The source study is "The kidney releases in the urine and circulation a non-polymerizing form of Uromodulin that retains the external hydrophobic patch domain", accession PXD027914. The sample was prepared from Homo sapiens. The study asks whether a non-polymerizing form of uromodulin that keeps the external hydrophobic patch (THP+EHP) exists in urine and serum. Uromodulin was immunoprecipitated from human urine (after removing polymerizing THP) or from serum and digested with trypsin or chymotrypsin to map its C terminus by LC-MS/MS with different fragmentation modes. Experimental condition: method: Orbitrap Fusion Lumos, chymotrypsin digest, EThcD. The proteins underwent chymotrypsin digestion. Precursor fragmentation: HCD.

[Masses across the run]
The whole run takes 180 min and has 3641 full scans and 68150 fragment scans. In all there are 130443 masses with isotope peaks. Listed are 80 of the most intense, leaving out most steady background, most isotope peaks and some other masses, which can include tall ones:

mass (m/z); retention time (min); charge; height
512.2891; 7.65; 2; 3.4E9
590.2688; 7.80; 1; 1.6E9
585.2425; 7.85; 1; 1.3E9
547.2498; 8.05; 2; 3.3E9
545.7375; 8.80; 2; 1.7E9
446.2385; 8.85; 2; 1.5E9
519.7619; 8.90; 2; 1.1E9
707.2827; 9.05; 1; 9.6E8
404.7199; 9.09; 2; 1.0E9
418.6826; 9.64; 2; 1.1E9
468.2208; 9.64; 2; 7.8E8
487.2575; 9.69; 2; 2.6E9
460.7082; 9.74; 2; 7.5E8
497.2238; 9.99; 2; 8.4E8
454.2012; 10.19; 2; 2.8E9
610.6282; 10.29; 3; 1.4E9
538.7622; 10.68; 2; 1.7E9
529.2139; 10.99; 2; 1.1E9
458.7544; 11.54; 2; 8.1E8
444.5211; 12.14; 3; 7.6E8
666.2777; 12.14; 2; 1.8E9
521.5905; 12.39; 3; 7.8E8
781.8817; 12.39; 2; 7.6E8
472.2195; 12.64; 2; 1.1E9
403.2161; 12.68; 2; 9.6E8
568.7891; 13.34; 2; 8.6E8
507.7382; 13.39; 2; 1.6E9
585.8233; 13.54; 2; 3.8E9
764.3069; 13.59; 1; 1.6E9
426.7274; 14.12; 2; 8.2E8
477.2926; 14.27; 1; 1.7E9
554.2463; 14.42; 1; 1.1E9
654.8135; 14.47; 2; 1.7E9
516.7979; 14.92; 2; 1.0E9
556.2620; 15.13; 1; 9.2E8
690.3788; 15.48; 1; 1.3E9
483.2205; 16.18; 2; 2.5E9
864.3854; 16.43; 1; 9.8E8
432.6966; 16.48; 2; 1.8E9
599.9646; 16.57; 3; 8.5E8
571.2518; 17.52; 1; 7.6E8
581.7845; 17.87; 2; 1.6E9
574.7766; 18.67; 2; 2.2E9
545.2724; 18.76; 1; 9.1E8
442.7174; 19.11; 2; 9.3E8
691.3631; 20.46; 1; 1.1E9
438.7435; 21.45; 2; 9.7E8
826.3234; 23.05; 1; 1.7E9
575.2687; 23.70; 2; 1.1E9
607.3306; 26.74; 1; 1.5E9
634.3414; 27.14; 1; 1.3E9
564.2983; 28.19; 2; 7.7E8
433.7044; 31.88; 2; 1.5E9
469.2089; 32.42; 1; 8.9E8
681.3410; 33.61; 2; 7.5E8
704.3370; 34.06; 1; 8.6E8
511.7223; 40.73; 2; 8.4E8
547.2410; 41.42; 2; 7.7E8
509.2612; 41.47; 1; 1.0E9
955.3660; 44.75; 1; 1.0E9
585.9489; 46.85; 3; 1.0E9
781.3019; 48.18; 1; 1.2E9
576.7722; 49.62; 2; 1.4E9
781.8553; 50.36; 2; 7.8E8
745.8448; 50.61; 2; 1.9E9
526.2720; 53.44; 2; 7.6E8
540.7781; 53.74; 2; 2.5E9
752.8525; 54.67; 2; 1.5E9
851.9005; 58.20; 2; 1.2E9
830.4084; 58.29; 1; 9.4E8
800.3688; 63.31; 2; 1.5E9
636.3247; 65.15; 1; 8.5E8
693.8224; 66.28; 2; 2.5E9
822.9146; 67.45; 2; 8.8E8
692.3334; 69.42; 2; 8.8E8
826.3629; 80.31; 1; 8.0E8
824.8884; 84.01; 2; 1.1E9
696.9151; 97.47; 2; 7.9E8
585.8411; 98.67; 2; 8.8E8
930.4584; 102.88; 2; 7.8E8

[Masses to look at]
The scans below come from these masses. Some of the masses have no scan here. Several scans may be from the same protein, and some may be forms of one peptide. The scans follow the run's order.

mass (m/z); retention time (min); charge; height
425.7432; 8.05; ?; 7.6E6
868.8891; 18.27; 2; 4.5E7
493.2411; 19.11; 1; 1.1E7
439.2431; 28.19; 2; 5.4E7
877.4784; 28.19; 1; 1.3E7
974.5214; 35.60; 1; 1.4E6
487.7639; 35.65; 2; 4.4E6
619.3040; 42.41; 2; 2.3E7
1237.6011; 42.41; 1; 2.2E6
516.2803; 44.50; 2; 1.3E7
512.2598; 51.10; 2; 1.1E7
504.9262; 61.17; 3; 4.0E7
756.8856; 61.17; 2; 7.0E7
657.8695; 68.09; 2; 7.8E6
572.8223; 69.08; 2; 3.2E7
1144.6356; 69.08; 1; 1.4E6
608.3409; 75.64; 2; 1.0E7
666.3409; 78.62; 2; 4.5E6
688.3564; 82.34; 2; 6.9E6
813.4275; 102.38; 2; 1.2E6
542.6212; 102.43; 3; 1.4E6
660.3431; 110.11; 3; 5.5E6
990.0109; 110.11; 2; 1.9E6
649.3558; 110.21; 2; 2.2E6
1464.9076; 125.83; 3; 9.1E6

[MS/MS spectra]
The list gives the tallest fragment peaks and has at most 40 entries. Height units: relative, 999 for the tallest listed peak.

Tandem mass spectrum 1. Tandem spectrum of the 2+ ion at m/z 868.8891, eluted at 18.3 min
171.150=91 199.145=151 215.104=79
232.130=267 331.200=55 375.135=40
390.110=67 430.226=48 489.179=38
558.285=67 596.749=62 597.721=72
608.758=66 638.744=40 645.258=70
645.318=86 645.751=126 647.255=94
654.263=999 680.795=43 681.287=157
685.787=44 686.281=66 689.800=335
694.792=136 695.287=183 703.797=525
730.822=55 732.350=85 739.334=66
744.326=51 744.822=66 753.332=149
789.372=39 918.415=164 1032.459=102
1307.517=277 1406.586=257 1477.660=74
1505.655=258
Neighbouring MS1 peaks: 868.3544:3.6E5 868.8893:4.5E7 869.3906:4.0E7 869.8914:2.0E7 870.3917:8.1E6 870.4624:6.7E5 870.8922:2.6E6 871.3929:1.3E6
Assignments: 654.263 = b11(2+), 703.797 = b12(2+), 1307.517 = b11, 232.130 = y2, 1505.655 = b13, 1406.586 = b12, 695.287 = b12-NH3(2+), 918.415 = b8, 199.145 = internal VV, 753.332 = b13(2+), 694.792 = b12-H2O(2+), 645.751 = b11-NH3(2+), 1032.459 = b9, 171.150 = internal VV-CO, 645.318 = b5, 732.350 = b6, 215.104 = y2-NH3, 1477.660 = a13, 645.258 = b11-H2O(2+), 558.285 = b4, 390.110 = internal NC[+57.0215]D, 744.822 = b13-NH3(2+), 596.749 = b10(2+), 331.200 = y3, 744.326 = b13-H2O(2+), 430.226 = b3, 375.135 = internal C[+57.0215]DV, 789.372 = b7, 489.179 = internal NC[+57.0215]DV
Call: LC[+57.0215]RQSSGENC[+57.0215]DVVVN
P(correct): 99%
Protein: Polymeric immunoglobulin receptor (PIGR, P01833)

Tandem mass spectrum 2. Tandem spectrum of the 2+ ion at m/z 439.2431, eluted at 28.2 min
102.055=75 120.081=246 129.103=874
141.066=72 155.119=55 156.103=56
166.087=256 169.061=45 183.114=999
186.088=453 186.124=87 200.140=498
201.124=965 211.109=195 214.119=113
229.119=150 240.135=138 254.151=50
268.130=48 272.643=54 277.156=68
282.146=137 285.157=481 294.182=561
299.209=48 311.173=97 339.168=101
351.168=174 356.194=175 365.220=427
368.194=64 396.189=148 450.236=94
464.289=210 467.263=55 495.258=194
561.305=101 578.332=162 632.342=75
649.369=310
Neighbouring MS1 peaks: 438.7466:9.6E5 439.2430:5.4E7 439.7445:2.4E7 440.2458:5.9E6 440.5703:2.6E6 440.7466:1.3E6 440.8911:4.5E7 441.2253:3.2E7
Assignments: 201.124 = a2, 294.182 = y2, 200.140 = internal AK, 285.157 = internal VAN, 186.088 = internal AN, 365.220 = y3, 649.369 = y6, 166.087 = y1, 120.081 = immonium F, 464.289 = y4, 211.109 = b2-H2O, 495.258 = b5-H2O, 356.194 = internal ANVA, 578.332 = y5, 229.119 = b2, 396.189 = b4-H2O, 282.146 = b3-H2O, 214.119 = internal NV, 561.305 = y5-NH3, 186.124 = internal NV-CO, 632.342 = y6-NH3, 102.055 = a1, 277.156 = y2-NH3, 299.209 = internal VAK
Call: EVANVAKF
P(correct): 99%
Protein: Polymeric immunoglobulin receptor (PIGR, P01833)

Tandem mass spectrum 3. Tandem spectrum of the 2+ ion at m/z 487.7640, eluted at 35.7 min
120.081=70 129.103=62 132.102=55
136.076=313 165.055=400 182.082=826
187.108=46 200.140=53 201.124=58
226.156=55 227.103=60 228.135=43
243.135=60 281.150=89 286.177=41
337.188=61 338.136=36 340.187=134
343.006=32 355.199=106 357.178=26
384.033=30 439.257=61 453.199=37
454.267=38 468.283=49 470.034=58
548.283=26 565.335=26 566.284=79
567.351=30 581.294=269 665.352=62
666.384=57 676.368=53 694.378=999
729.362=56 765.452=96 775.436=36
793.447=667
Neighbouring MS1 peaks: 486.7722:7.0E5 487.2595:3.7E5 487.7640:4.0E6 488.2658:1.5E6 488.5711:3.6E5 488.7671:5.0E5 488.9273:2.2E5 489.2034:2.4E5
Assignments: 694.378 = b6, 182.082 = y1, 793.447 = b7, 136.076 = immonium Y, 581.294 = b5, 340.187 = internal PEL, 355.199 = b3, 765.452 = a7, 281.150 = y2, 566.284 = internal PEPEL, 665.352 = internal PEPELV, 439.257 = internal PELV, 337.188 = b3-H2O, 243.135 = internal EL, 227.103 = internal PE, 666.384 = a6, 226.156 = b2, 676.368 = b6-H2O, 453.199 = internal PEPE, 775.436 = b7-H2O
Call: KPEPELVY
P(correct): 90%
Protein: Polymeric immunoglobulin receptor (PIGR, P01833)

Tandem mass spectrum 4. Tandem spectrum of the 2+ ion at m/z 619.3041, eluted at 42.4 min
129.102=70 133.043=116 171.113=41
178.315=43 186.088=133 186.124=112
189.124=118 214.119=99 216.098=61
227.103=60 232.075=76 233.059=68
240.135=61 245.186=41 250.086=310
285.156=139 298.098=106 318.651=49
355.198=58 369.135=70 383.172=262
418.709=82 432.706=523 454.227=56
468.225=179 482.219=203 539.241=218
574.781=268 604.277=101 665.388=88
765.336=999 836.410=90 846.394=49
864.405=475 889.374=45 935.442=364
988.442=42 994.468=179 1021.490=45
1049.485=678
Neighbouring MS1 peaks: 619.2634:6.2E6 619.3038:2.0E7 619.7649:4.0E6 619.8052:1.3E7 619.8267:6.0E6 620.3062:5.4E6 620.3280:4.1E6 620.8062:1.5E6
Assignments: 765.336 = b7, 1049.485 = b10, 432.706 = b8(2+), 864.405 = b8, 935.442 = b9, 574.781 = b11(2+), 383.172 = b7(2+), 539.241 = b5, 482.219 = b4, 468.225 = b9(2+), 285.156 = y3-H2O, 186.088 = internal AN, 189.124 = y2, 133.043 = immonium C(cam), 186.124 = internal NV-CO, 298.098 = b2, 214.119 = internal NV, 836.410 = a8, 232.075 = internal C[+57.0215]A, 369.135 = b3, 227.103 = internal PE, 454.227 = a4, 846.394 = b8-H2O, 318.651 = b6(2+), 1021.490 = a10, 171.113 = y2-H2O
Call: HC[+57.0215]ALGPEVANVA
P(correct): 99%
Protein: Polymeric immunoglobulin receptor (PIGR, P01833)

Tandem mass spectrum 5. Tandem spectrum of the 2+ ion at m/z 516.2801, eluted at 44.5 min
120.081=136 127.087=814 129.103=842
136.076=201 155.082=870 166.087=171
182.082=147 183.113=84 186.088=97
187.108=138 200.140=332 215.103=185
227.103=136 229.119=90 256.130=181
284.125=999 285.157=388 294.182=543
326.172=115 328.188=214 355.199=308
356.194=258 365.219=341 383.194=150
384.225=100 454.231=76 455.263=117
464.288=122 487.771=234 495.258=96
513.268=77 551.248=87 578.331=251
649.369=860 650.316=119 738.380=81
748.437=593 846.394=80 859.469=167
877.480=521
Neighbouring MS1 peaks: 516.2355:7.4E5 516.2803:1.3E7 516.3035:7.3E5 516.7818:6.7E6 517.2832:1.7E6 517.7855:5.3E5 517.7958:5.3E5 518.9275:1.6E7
Against scan 2, the neutral mass is about 154.07 Da heavier. Recurring here: scan 2's y1, y2, y3, y4, y5 and y6. Shifted by that mass: scan 2's b2 to 383.194 (b4 here).
Assignments: 284.125 = b3, 155.082 = b2, 649.369 = y6, 127.087 = a2, 748.437 = y7, 294.182 = y2, 877.480 = y8, 285.157 = internal VAN, 365.219 = y3, 200.140 = internal AK, 355.199 = a4, 356.194 = internal ANVA, 578.331 = y5, 487.771 = y9(2+), 256.130 = a3, 166.087 = y1, 859.469 = y8-H2O, 383.194 = b4, 120.081 = immonium F, 227.103 = internal PE, 464.288 = y4, 650.316 = b7-NH3, 326.172 = internal PEV, 384.225 = internal VANV, 186.088 = internal AN, 229.119 = internal EV, 551.248 = b6-NH3, 738.380 = b8, 454.231 = b5
Call: GPEVANVAKF
P(correct): 99%
Protein: Polymeric immunoglobulin receptor (PIGR, P01833)

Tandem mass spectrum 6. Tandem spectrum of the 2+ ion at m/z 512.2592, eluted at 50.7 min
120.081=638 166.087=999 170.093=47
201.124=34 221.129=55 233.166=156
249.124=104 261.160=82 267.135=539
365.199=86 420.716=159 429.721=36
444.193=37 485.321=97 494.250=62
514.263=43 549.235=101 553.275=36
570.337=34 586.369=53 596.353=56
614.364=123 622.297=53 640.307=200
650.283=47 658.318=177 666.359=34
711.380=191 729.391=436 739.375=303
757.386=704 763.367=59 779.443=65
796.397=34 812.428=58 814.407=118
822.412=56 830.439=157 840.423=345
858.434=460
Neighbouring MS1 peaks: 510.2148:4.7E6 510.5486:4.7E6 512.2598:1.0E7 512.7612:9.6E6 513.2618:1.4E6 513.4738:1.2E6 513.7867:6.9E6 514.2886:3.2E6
Assignments: 166.087 = y1, 757.386 = b7, 120.081 = immonium F, 267.135 = y2, 858.434 = b8, 729.391 = a7, 840.423 = b8-H2O, 739.375 = b7-H2O, 640.307 = b6-H2O, 658.318 = b6, 420.716 = b8-H2O(2+), 830.439 = a8, 249.124 = y2-H2O, 779.443 = y7, 514.263 = b4, 429.721 = b8(2+), 553.275 = b5-H2O, 201.124 = internal VT, 666.359 = y6
Call: EDLRGSVTF
P(correct): 98%
Protein: Polymeric immunoglobulin receptor (PIGR, P01833)

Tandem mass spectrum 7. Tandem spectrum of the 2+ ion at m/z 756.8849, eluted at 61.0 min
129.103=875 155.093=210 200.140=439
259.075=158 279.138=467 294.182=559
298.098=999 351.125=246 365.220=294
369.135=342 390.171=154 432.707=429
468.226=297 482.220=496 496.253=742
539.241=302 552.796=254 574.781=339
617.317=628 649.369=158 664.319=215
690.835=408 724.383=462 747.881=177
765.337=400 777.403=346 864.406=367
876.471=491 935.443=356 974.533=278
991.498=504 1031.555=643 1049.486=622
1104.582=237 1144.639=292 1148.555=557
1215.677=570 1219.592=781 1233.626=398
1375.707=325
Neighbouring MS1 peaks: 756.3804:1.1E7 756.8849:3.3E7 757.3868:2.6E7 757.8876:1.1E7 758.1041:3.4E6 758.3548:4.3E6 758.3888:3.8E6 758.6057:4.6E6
Against scan 4, the neutral mass is about 275.16 Da heavier. Recurring here: scan 4's b5, b7, b8, b8(2+), b9, b9(2+), b10 and b11(2+).
Assignments: 298.098 = b2, 1219.592 = b12, 1031.555 = y10, 1049.486 = b10, 1215.677 = y12, 294.182 = y2, 1148.555 = b11, 482.220 = b4, 200.140 = internal AK, 432.707 = b8(2+), 765.337 = b7, 864.406 = b8, 935.443 = b9, 369.135 = b3, 574.781 = b11(2+), 1375.707 = y13, 539.241 = b5, 468.226 = b9(2+), 365.220 = y3, 1144.639 = y11, 974.533 = y9, 351.125 = b3-H2O, 747.881 = p-H2O(2+), 649.369 = y6
Call: HC[+57.0215]ALGPEVANVAKF
P(correct): 99%
Protein: Polymeric immunoglobulin receptor (PIGR, P01833)

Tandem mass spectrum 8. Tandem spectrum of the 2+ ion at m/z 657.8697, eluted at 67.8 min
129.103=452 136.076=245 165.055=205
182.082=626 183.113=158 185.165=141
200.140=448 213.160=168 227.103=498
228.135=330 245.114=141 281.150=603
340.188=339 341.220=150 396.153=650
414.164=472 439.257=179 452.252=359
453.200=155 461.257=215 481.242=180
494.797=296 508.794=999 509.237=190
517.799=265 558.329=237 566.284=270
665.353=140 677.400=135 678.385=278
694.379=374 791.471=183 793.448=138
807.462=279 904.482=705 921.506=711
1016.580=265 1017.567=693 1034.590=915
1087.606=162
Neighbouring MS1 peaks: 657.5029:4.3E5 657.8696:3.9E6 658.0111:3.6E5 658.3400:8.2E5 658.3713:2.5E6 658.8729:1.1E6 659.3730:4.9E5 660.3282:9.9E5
Relative to scan 3, the neutral mass is about 340.21 Da heavier. Recurring here: scan 3's y1 and y2. Shifted by that mass: that scan's b5 to 921.506 (b8 here), b6 to 1034.590 (b9 here).
Assignments: 508.794 = b9-H2O(2+), 1034.590 = b9, 921.506 = b8, 904.482 = b8-NH3, 1017.567 = b9-NH3, 182.082 = y1, 281.150 = y2, 227.103 = internal PE, 200.140 = a2, 452.252 = b8-H2O(2+), 340.188 = internal PEL, 228.135 = b2, 678.385 = b6-NH3, 566.284 = internal PEPEL, 517.799 = b9(2+), 1016.580 = b9-H2O, 136.076 = immonium Y, 558.329 = b10-H2O(2+), 461.257 = b8(2+), 439.257 = internal PELV, 213.160 = internal VL, 1087.606 = y9, 453.200 = internal PEPE, 341.220 = b3, 185.165 = internal VL-CO, 665.353 = internal PEPELV, 677.400 = b6-H2O
Call: QVLKPEPELVY
P(correct): 99%
Protein: Polymeric immunoglobulin receptor (PIGR, P01833)

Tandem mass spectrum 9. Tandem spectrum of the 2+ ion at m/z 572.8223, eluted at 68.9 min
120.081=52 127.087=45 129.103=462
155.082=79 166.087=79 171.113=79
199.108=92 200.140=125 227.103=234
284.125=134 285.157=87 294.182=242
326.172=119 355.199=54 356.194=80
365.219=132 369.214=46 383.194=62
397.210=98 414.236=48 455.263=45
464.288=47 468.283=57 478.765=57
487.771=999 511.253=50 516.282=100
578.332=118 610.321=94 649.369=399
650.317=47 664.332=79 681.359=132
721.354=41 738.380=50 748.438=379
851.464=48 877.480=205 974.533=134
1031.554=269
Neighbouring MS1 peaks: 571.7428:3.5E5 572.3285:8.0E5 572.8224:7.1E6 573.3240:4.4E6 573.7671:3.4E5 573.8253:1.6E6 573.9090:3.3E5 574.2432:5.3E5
Compared with scan 5, the neutral mass is about 113.08 Da heavier. Recurring here: that scan's y2, y3, y4, y5, y6, y7, y8 and y9(2+). Moved by the same mass: that scan's b3 to 397.210 (b4 here), b8 to 851.464 (b9 here).
Assignments: 487.771 = y9(2+), 649.369 = y6, 748.438 = y7, 1031.554 = y10, 294.182 = y2, 227.103 = internal PE, 877.480 = y8, 974.533 = y9, 284.125 = internal GPE, 365.219 = y3, 681.359 = b7, 200.140 = internal AK, 326.172 = internal PEV, 578.332 = y5, 516.282 = y10(2+), 397.210 = b4, 610.321 = internal PEVANV, 199.108 = internal PE-CO, 285.157 = internal VAN, 356.194 = internal ANVA, 166.087 = y1, 171.113 = b2, 155.082 = internal GP, 664.332 = b7-NH3, 383.194 = internal GPEV, 478.765 = y9-H2O(2+), 120.081 = immonium F, 511.253 = internal PEVAN, 851.464 = b9, 464.288 = y4, 369.214 = a4, 127.087 = internal GP-CO
Call: LGPEVANVAKF
P(correct): 90%

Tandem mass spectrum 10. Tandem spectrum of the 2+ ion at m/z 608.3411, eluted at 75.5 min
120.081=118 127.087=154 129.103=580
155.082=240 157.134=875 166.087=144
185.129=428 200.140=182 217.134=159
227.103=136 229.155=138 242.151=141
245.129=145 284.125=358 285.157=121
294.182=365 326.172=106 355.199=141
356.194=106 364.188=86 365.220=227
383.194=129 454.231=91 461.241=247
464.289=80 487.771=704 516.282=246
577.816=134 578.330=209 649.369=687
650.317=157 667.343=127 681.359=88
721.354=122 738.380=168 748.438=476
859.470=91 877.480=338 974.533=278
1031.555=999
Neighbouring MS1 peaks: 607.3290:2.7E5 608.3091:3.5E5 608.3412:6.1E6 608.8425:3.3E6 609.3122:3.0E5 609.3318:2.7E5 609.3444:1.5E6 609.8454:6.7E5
Against scan 9, the neutral mass is about 71.04 Da heavier. Shared peaks include that scan's y5, y6, y7, y8, y9, y9(2+), y10 and y10(2+). Moved by the same mass: that scan's b2 to 242.151 (b3 here).
Assignments: 1031.555 = y10, 157.134 = a2, 487.771 = y9(2+), 649.369 = y6, 748.438 = y7, 185.129 = b2, 294.182 = y2, 284.125 = internal GPE, 877.480 = y8, 974.533 = y9, 516.282 = y10(2+), 155.082 = internal GP, 365.220 = y3, 578.330 = y5, 200.140 = internal AK, 127.087 = internal GP-CO, 166.087 = y1, 242.151 = b3, 227.103 = internal PE, 383.194 = internal GPEV, 285.157 = internal VAN, 120.081 = immonium F, 326.172 = internal PEV, 356.194 = internal ANVA, 859.470 = y8-H2O, 464.289 = y4
Call: ALGPEVANVAKF
P(correct): 99%
Protein: Polymeric immunoglobulin receptor (PIGR, P01833)

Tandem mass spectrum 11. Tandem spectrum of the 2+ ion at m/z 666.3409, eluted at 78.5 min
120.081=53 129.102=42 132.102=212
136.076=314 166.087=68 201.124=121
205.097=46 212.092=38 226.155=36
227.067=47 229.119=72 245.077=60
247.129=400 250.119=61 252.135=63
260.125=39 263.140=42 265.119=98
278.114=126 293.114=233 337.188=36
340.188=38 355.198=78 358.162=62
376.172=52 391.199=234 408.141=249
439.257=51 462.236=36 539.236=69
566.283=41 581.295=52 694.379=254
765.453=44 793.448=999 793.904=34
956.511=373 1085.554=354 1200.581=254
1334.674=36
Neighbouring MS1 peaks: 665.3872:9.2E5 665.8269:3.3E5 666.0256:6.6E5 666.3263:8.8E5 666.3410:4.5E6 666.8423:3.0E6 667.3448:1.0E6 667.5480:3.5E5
Relative to scan 3, the neutral mass is about 357.15 Da heavier. The peaks in common include that scan's b2, b3, b5, b6 and b7. Shifted by that mass: scan 3's y1 to 539.236 (y4 here).
Assignments: 793.448 = b7, 247.129 = y2, 956.511 = b8, 1085.554 = b9, 136.076 = immonium Y, 694.379 = b6, 1200.581 = b10, 408.141 = internal YED, 293.114 = internal YE, 132.102 = y1, 265.119 = internal YE-CO, 355.198 = b3, 229.119 = y2-H2O, 539.236 = y4, 358.162 = y3-H2O, 245.077 = internal ED, 376.172 = y3, 581.295 = b5, 439.257 = internal PELV, 227.067 = internal ED-H2O, 765.453 = a7, 263.140 = internal VY, 566.283 = internal PEPEL, 340.188 = internal PEL, 226.155 = b2, 337.188 = b3-H2O
Call: KPEPELVYEDL
P(correct): 99%
Protein: Polymeric immunoglobulin receptor (PIGR, P01833)

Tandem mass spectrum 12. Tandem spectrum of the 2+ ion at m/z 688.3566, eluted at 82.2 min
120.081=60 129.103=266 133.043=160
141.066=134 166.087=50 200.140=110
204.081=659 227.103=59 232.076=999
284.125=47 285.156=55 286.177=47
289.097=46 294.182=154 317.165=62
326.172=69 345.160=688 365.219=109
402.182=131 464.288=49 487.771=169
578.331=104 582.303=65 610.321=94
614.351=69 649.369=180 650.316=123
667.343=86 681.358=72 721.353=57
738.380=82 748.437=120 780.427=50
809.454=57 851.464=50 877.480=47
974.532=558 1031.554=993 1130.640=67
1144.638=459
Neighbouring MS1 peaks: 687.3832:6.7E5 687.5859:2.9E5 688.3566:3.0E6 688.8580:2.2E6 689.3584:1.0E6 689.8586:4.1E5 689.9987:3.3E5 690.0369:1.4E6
Compared with scan 7, this peptide measures about 137.06 Da lighter. Shared peaks include that scan's y2, y3, y6, y9, y10 and y11. Moved by the same mass: that scan's b3 to 232.076 (b2 here), b4 to 345.160 (b3 here), b5 to 402.182 (b4 here).
Assignments: 232.076 = b2, 1031.554 = y10, 345.160 = b3, 204.081 = a2, 974.532 = y9, 1144.638 = y11, 649.369 = y6, 487.771 = y9(2+), 133.043 = a1, 294.182 = y2, 402.182 = b4, 748.437 = y7, 200.140 = internal AK, 365.219 = y3, 578.331 = y5, 610.321 = internal PEVANV, 326.172 = internal PEV, 317.165 = a3, 120.081 = immonium F, 227.103 = internal PE, 285.156 = internal VAN, 166.087 = y1, 464.288 = y4, 877.480 = y8, 284.125 = internal GPE
Call: C[+57.0215]ALGPEVANVAKF
P(correct): 99%
Protein: Polymeric immunoglobulin receptor (PIGR, P01833)

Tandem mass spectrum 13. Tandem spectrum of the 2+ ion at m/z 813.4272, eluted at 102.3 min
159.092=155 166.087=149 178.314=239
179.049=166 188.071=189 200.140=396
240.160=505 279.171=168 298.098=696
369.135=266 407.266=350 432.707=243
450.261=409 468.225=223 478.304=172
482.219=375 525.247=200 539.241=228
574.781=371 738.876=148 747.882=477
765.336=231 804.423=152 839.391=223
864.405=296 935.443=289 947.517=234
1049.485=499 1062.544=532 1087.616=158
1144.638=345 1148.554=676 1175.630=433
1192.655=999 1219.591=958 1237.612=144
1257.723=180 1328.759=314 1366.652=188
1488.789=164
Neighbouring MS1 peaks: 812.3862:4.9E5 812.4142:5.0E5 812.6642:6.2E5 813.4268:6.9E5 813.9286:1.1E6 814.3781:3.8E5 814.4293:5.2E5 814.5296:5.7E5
Compared with scan 7, this peptide measures about 113.08 Da heavier. Recurring here: that scan's b8, b8(2+), b9, b9(2+), b10, b11, b11(2+) and b12. Moved by the same mass: that scan's y2 to 407.266 (y3 here), y3 to 478.304 (y4 here), y9 to 1087.616 (y10 here), y10 to 1144.638 (y11 here), y11 to 1257.723 (y12 here).
Assignments: 1219.591 = b12, 298.098 = b2, 1148.554 = b11, 1049.485 = b10, 747.882 = b14(2+), 200.140 = internal AK, 482.219 = b4, 574.781 = b11(2+), 407.266 = y3, 1144.638 = y11, 1328.759 = y13, 864.405 = b8, 935.443 = b9, 369.135 = b3, 432.707 = b8(2+), 765.336 = b7, 539.241 = b5, 468.225 = b9(2+), 525.247 = b10(2+), 1257.723 = y12, 478.304 = y4, 279.171 = y2, 1488.789 = y14, 1087.616 = y10, 804.423 = p-H2O(2+), 738.876 = b14-H2O(2+)
Call: HC[+57.0215]ALGPEVANVAKFL
P(correct): 99%
Protein: Polymeric immunoglobulin receptor (PIGR, P01833)

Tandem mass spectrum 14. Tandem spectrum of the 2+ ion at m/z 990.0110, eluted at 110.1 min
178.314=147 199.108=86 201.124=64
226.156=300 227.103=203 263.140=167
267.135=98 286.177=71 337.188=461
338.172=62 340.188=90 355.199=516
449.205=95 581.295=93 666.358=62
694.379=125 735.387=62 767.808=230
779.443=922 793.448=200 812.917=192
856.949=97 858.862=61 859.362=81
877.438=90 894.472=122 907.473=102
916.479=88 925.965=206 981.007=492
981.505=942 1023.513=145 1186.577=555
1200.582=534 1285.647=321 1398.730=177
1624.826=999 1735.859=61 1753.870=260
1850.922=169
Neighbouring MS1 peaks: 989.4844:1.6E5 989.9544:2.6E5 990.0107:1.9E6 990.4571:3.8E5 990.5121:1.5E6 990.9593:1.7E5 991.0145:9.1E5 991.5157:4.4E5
Compared with scan 11, this peptide measures about 647.34 Da heavier. Recurring here: scan 11's b2, b3, b5, b6, b7 and b10. Moved by the same mass: that scan's y1 to 779.443 (y7 here), y2 to 894.472 (y8 here), y3 to 1023.513 (y9 here), y4 to 1186.577 (y10 here).
Assignments: 1624.826 = y14, 981.505 = p-NH3(2+), 779.443 = y7, 1186.577 = y10, 1200.582 = b10, 355.199 = b3, 981.007 = p-H2O(2+), 337.188 = b3-H2O, 1285.647 = y11, 226.156 = b2, 1753.870 = y15, 925.965 = y16(2+), 227.103 = internal PE, 793.448 = b7, 812.917 = y14(2+), 1398.730 = y12, 1850.922 = y16, 263.140 = internal VY, 1023.513 = y9, 694.379 = b6, 894.472 = y8, 907.473 = b16(2+), 267.135 = y2, 856.949 = b15(2+), 581.295 = b5, 877.438 = y15(2+), 340.188 = internal PEL, 199.108 = internal PE-CO, 201.124 = internal VT, 338.172 = b3-NH3, 735.387 = b12(2+), 666.358 = y6, 1735.859 = y15-H2O
Call: KPEPELVYEDLRGSVTF
P(correct): 99%
Protein: Polymeric immunoglobulin receptor (PIGR, P01833)

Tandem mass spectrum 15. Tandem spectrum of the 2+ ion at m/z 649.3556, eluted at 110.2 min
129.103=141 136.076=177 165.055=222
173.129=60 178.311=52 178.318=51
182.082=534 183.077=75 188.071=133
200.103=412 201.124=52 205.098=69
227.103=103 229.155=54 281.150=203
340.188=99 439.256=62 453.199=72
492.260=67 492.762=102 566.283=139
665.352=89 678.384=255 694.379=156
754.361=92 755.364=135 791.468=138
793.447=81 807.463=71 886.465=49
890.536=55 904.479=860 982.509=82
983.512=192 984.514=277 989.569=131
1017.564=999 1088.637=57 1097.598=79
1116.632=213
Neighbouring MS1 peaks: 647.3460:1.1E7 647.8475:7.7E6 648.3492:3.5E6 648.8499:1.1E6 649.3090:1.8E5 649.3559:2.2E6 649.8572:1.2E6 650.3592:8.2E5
Against scan 8, this peptide measures about 17.03 Da lighter. The peaks in common include that scan's y1 and y2. Moved by the same mass: scan 8's b8 to 904.479, b9 to 1017.564.
Assignments: 1017.564 = b9, 904.479 = b8, 182.082 = y1, 678.384 = b6, 1116.632 = b10, 281.150 = y2, 136.076 = immonium Y, 566.283 = internal PEPEL, 989.569 = a9, 227.103 = internal PE, 340.188 = internal PEL, 665.352 = internal PEPELV, 453.199 = internal PEPE, 439.256 = internal PELV, 1088.637 = a10, 886.465 = b8-H2O
Call: [-17.0265]-QVLKPEPELVY
P(correct): 90%
Protein: Polymeric immunoglobulin receptor (PIGR, P01833)

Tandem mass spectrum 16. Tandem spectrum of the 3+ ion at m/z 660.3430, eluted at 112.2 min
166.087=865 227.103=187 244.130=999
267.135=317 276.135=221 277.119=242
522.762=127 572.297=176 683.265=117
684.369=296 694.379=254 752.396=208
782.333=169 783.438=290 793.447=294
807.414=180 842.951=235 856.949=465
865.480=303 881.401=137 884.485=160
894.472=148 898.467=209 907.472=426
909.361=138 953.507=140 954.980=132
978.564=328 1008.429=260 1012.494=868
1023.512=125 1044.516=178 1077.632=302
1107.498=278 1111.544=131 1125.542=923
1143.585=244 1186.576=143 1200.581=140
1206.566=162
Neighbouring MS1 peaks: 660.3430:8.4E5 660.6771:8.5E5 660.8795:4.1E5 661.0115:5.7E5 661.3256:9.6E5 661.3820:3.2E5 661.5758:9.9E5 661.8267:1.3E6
The same neutral mass as scan 14, in a different charge state, but 2 min later. Recurring here: that scan's b7, b10, b15(2+), b16(2+), y2, y8, y9 and y10.
Assignments: 244.130 = internal GSV, 166.087 = y1, 856.949 = b15(2+), 907.472 = b16(2+), 267.135 = y2, 793.447 = b7, 694.379 = b6, 898.467 = b16-H2O(2+), 807.414 = b14(2+), 894.472 = y8, 1186.576 = y10, 1200.581 = b10, 1023.512 = y9
Call: KPEPELVYEDLRGSVTF
P(correct): 99%
Protein: Polymeric immunoglobulin receptor (PIGR, P01833)

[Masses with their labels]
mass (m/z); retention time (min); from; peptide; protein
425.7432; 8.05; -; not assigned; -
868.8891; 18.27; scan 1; LC[+57.0215]RQSSGENC[+57.0215]DVVVN; PIGR
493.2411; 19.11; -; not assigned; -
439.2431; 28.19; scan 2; EVANVAKF; PIGR
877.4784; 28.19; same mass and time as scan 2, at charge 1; EVANVAKF; PIGR
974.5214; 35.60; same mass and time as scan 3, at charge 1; KPEPELVY; PIGR
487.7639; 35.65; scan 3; KPEPELVY; PIGR
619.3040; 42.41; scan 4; HC[+57.0215]ALGPEVANVA; PIGR
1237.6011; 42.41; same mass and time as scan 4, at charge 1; HC[+57.0215]ALGPEVANVA; PIGR
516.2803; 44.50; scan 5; GPEVANVAKF; PIGR
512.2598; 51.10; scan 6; EDLRGSVTF; PIGR
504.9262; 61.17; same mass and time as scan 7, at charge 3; HC[+57.0215]ALGPEVANVAKF; PIGR
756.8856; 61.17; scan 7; HC[+57.0215]ALGPEVANVAKF; PIGR
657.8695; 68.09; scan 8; QVLKPEPELVY; PIGR
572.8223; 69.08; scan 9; LGPEVANVAKF; -
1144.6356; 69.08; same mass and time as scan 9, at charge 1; LGPEVANVAKF; -
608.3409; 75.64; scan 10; ALGPEVANVAKF; PIGR
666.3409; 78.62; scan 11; KPEPELVYEDL; PIGR
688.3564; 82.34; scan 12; C[+57.0215]ALGPEVANVAKF; PIGR
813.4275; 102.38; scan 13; HC[+57.0215]ALGPEVANVAKFL; PIGR
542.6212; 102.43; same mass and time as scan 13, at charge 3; HC[+57.0215]ALGPEVANVAKFL; PIGR
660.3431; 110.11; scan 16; KPEPELVYEDLRGSVTF; PIGR
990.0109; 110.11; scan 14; KPEPELVYEDLRGSVTF; PIGR
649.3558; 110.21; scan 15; [-17.0265]-QVLKPEPELVY; PIGR
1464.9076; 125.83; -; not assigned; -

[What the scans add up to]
- Scans 1, 2, 3, 4, 5, 6, 7, 8, 10, 11, 12, 13, 14, 15 and 16: 13 peptides of Polymeric immunoglobulin receptor (PIGR, P01833). These scans cover residues 236-284 of its 764 residues.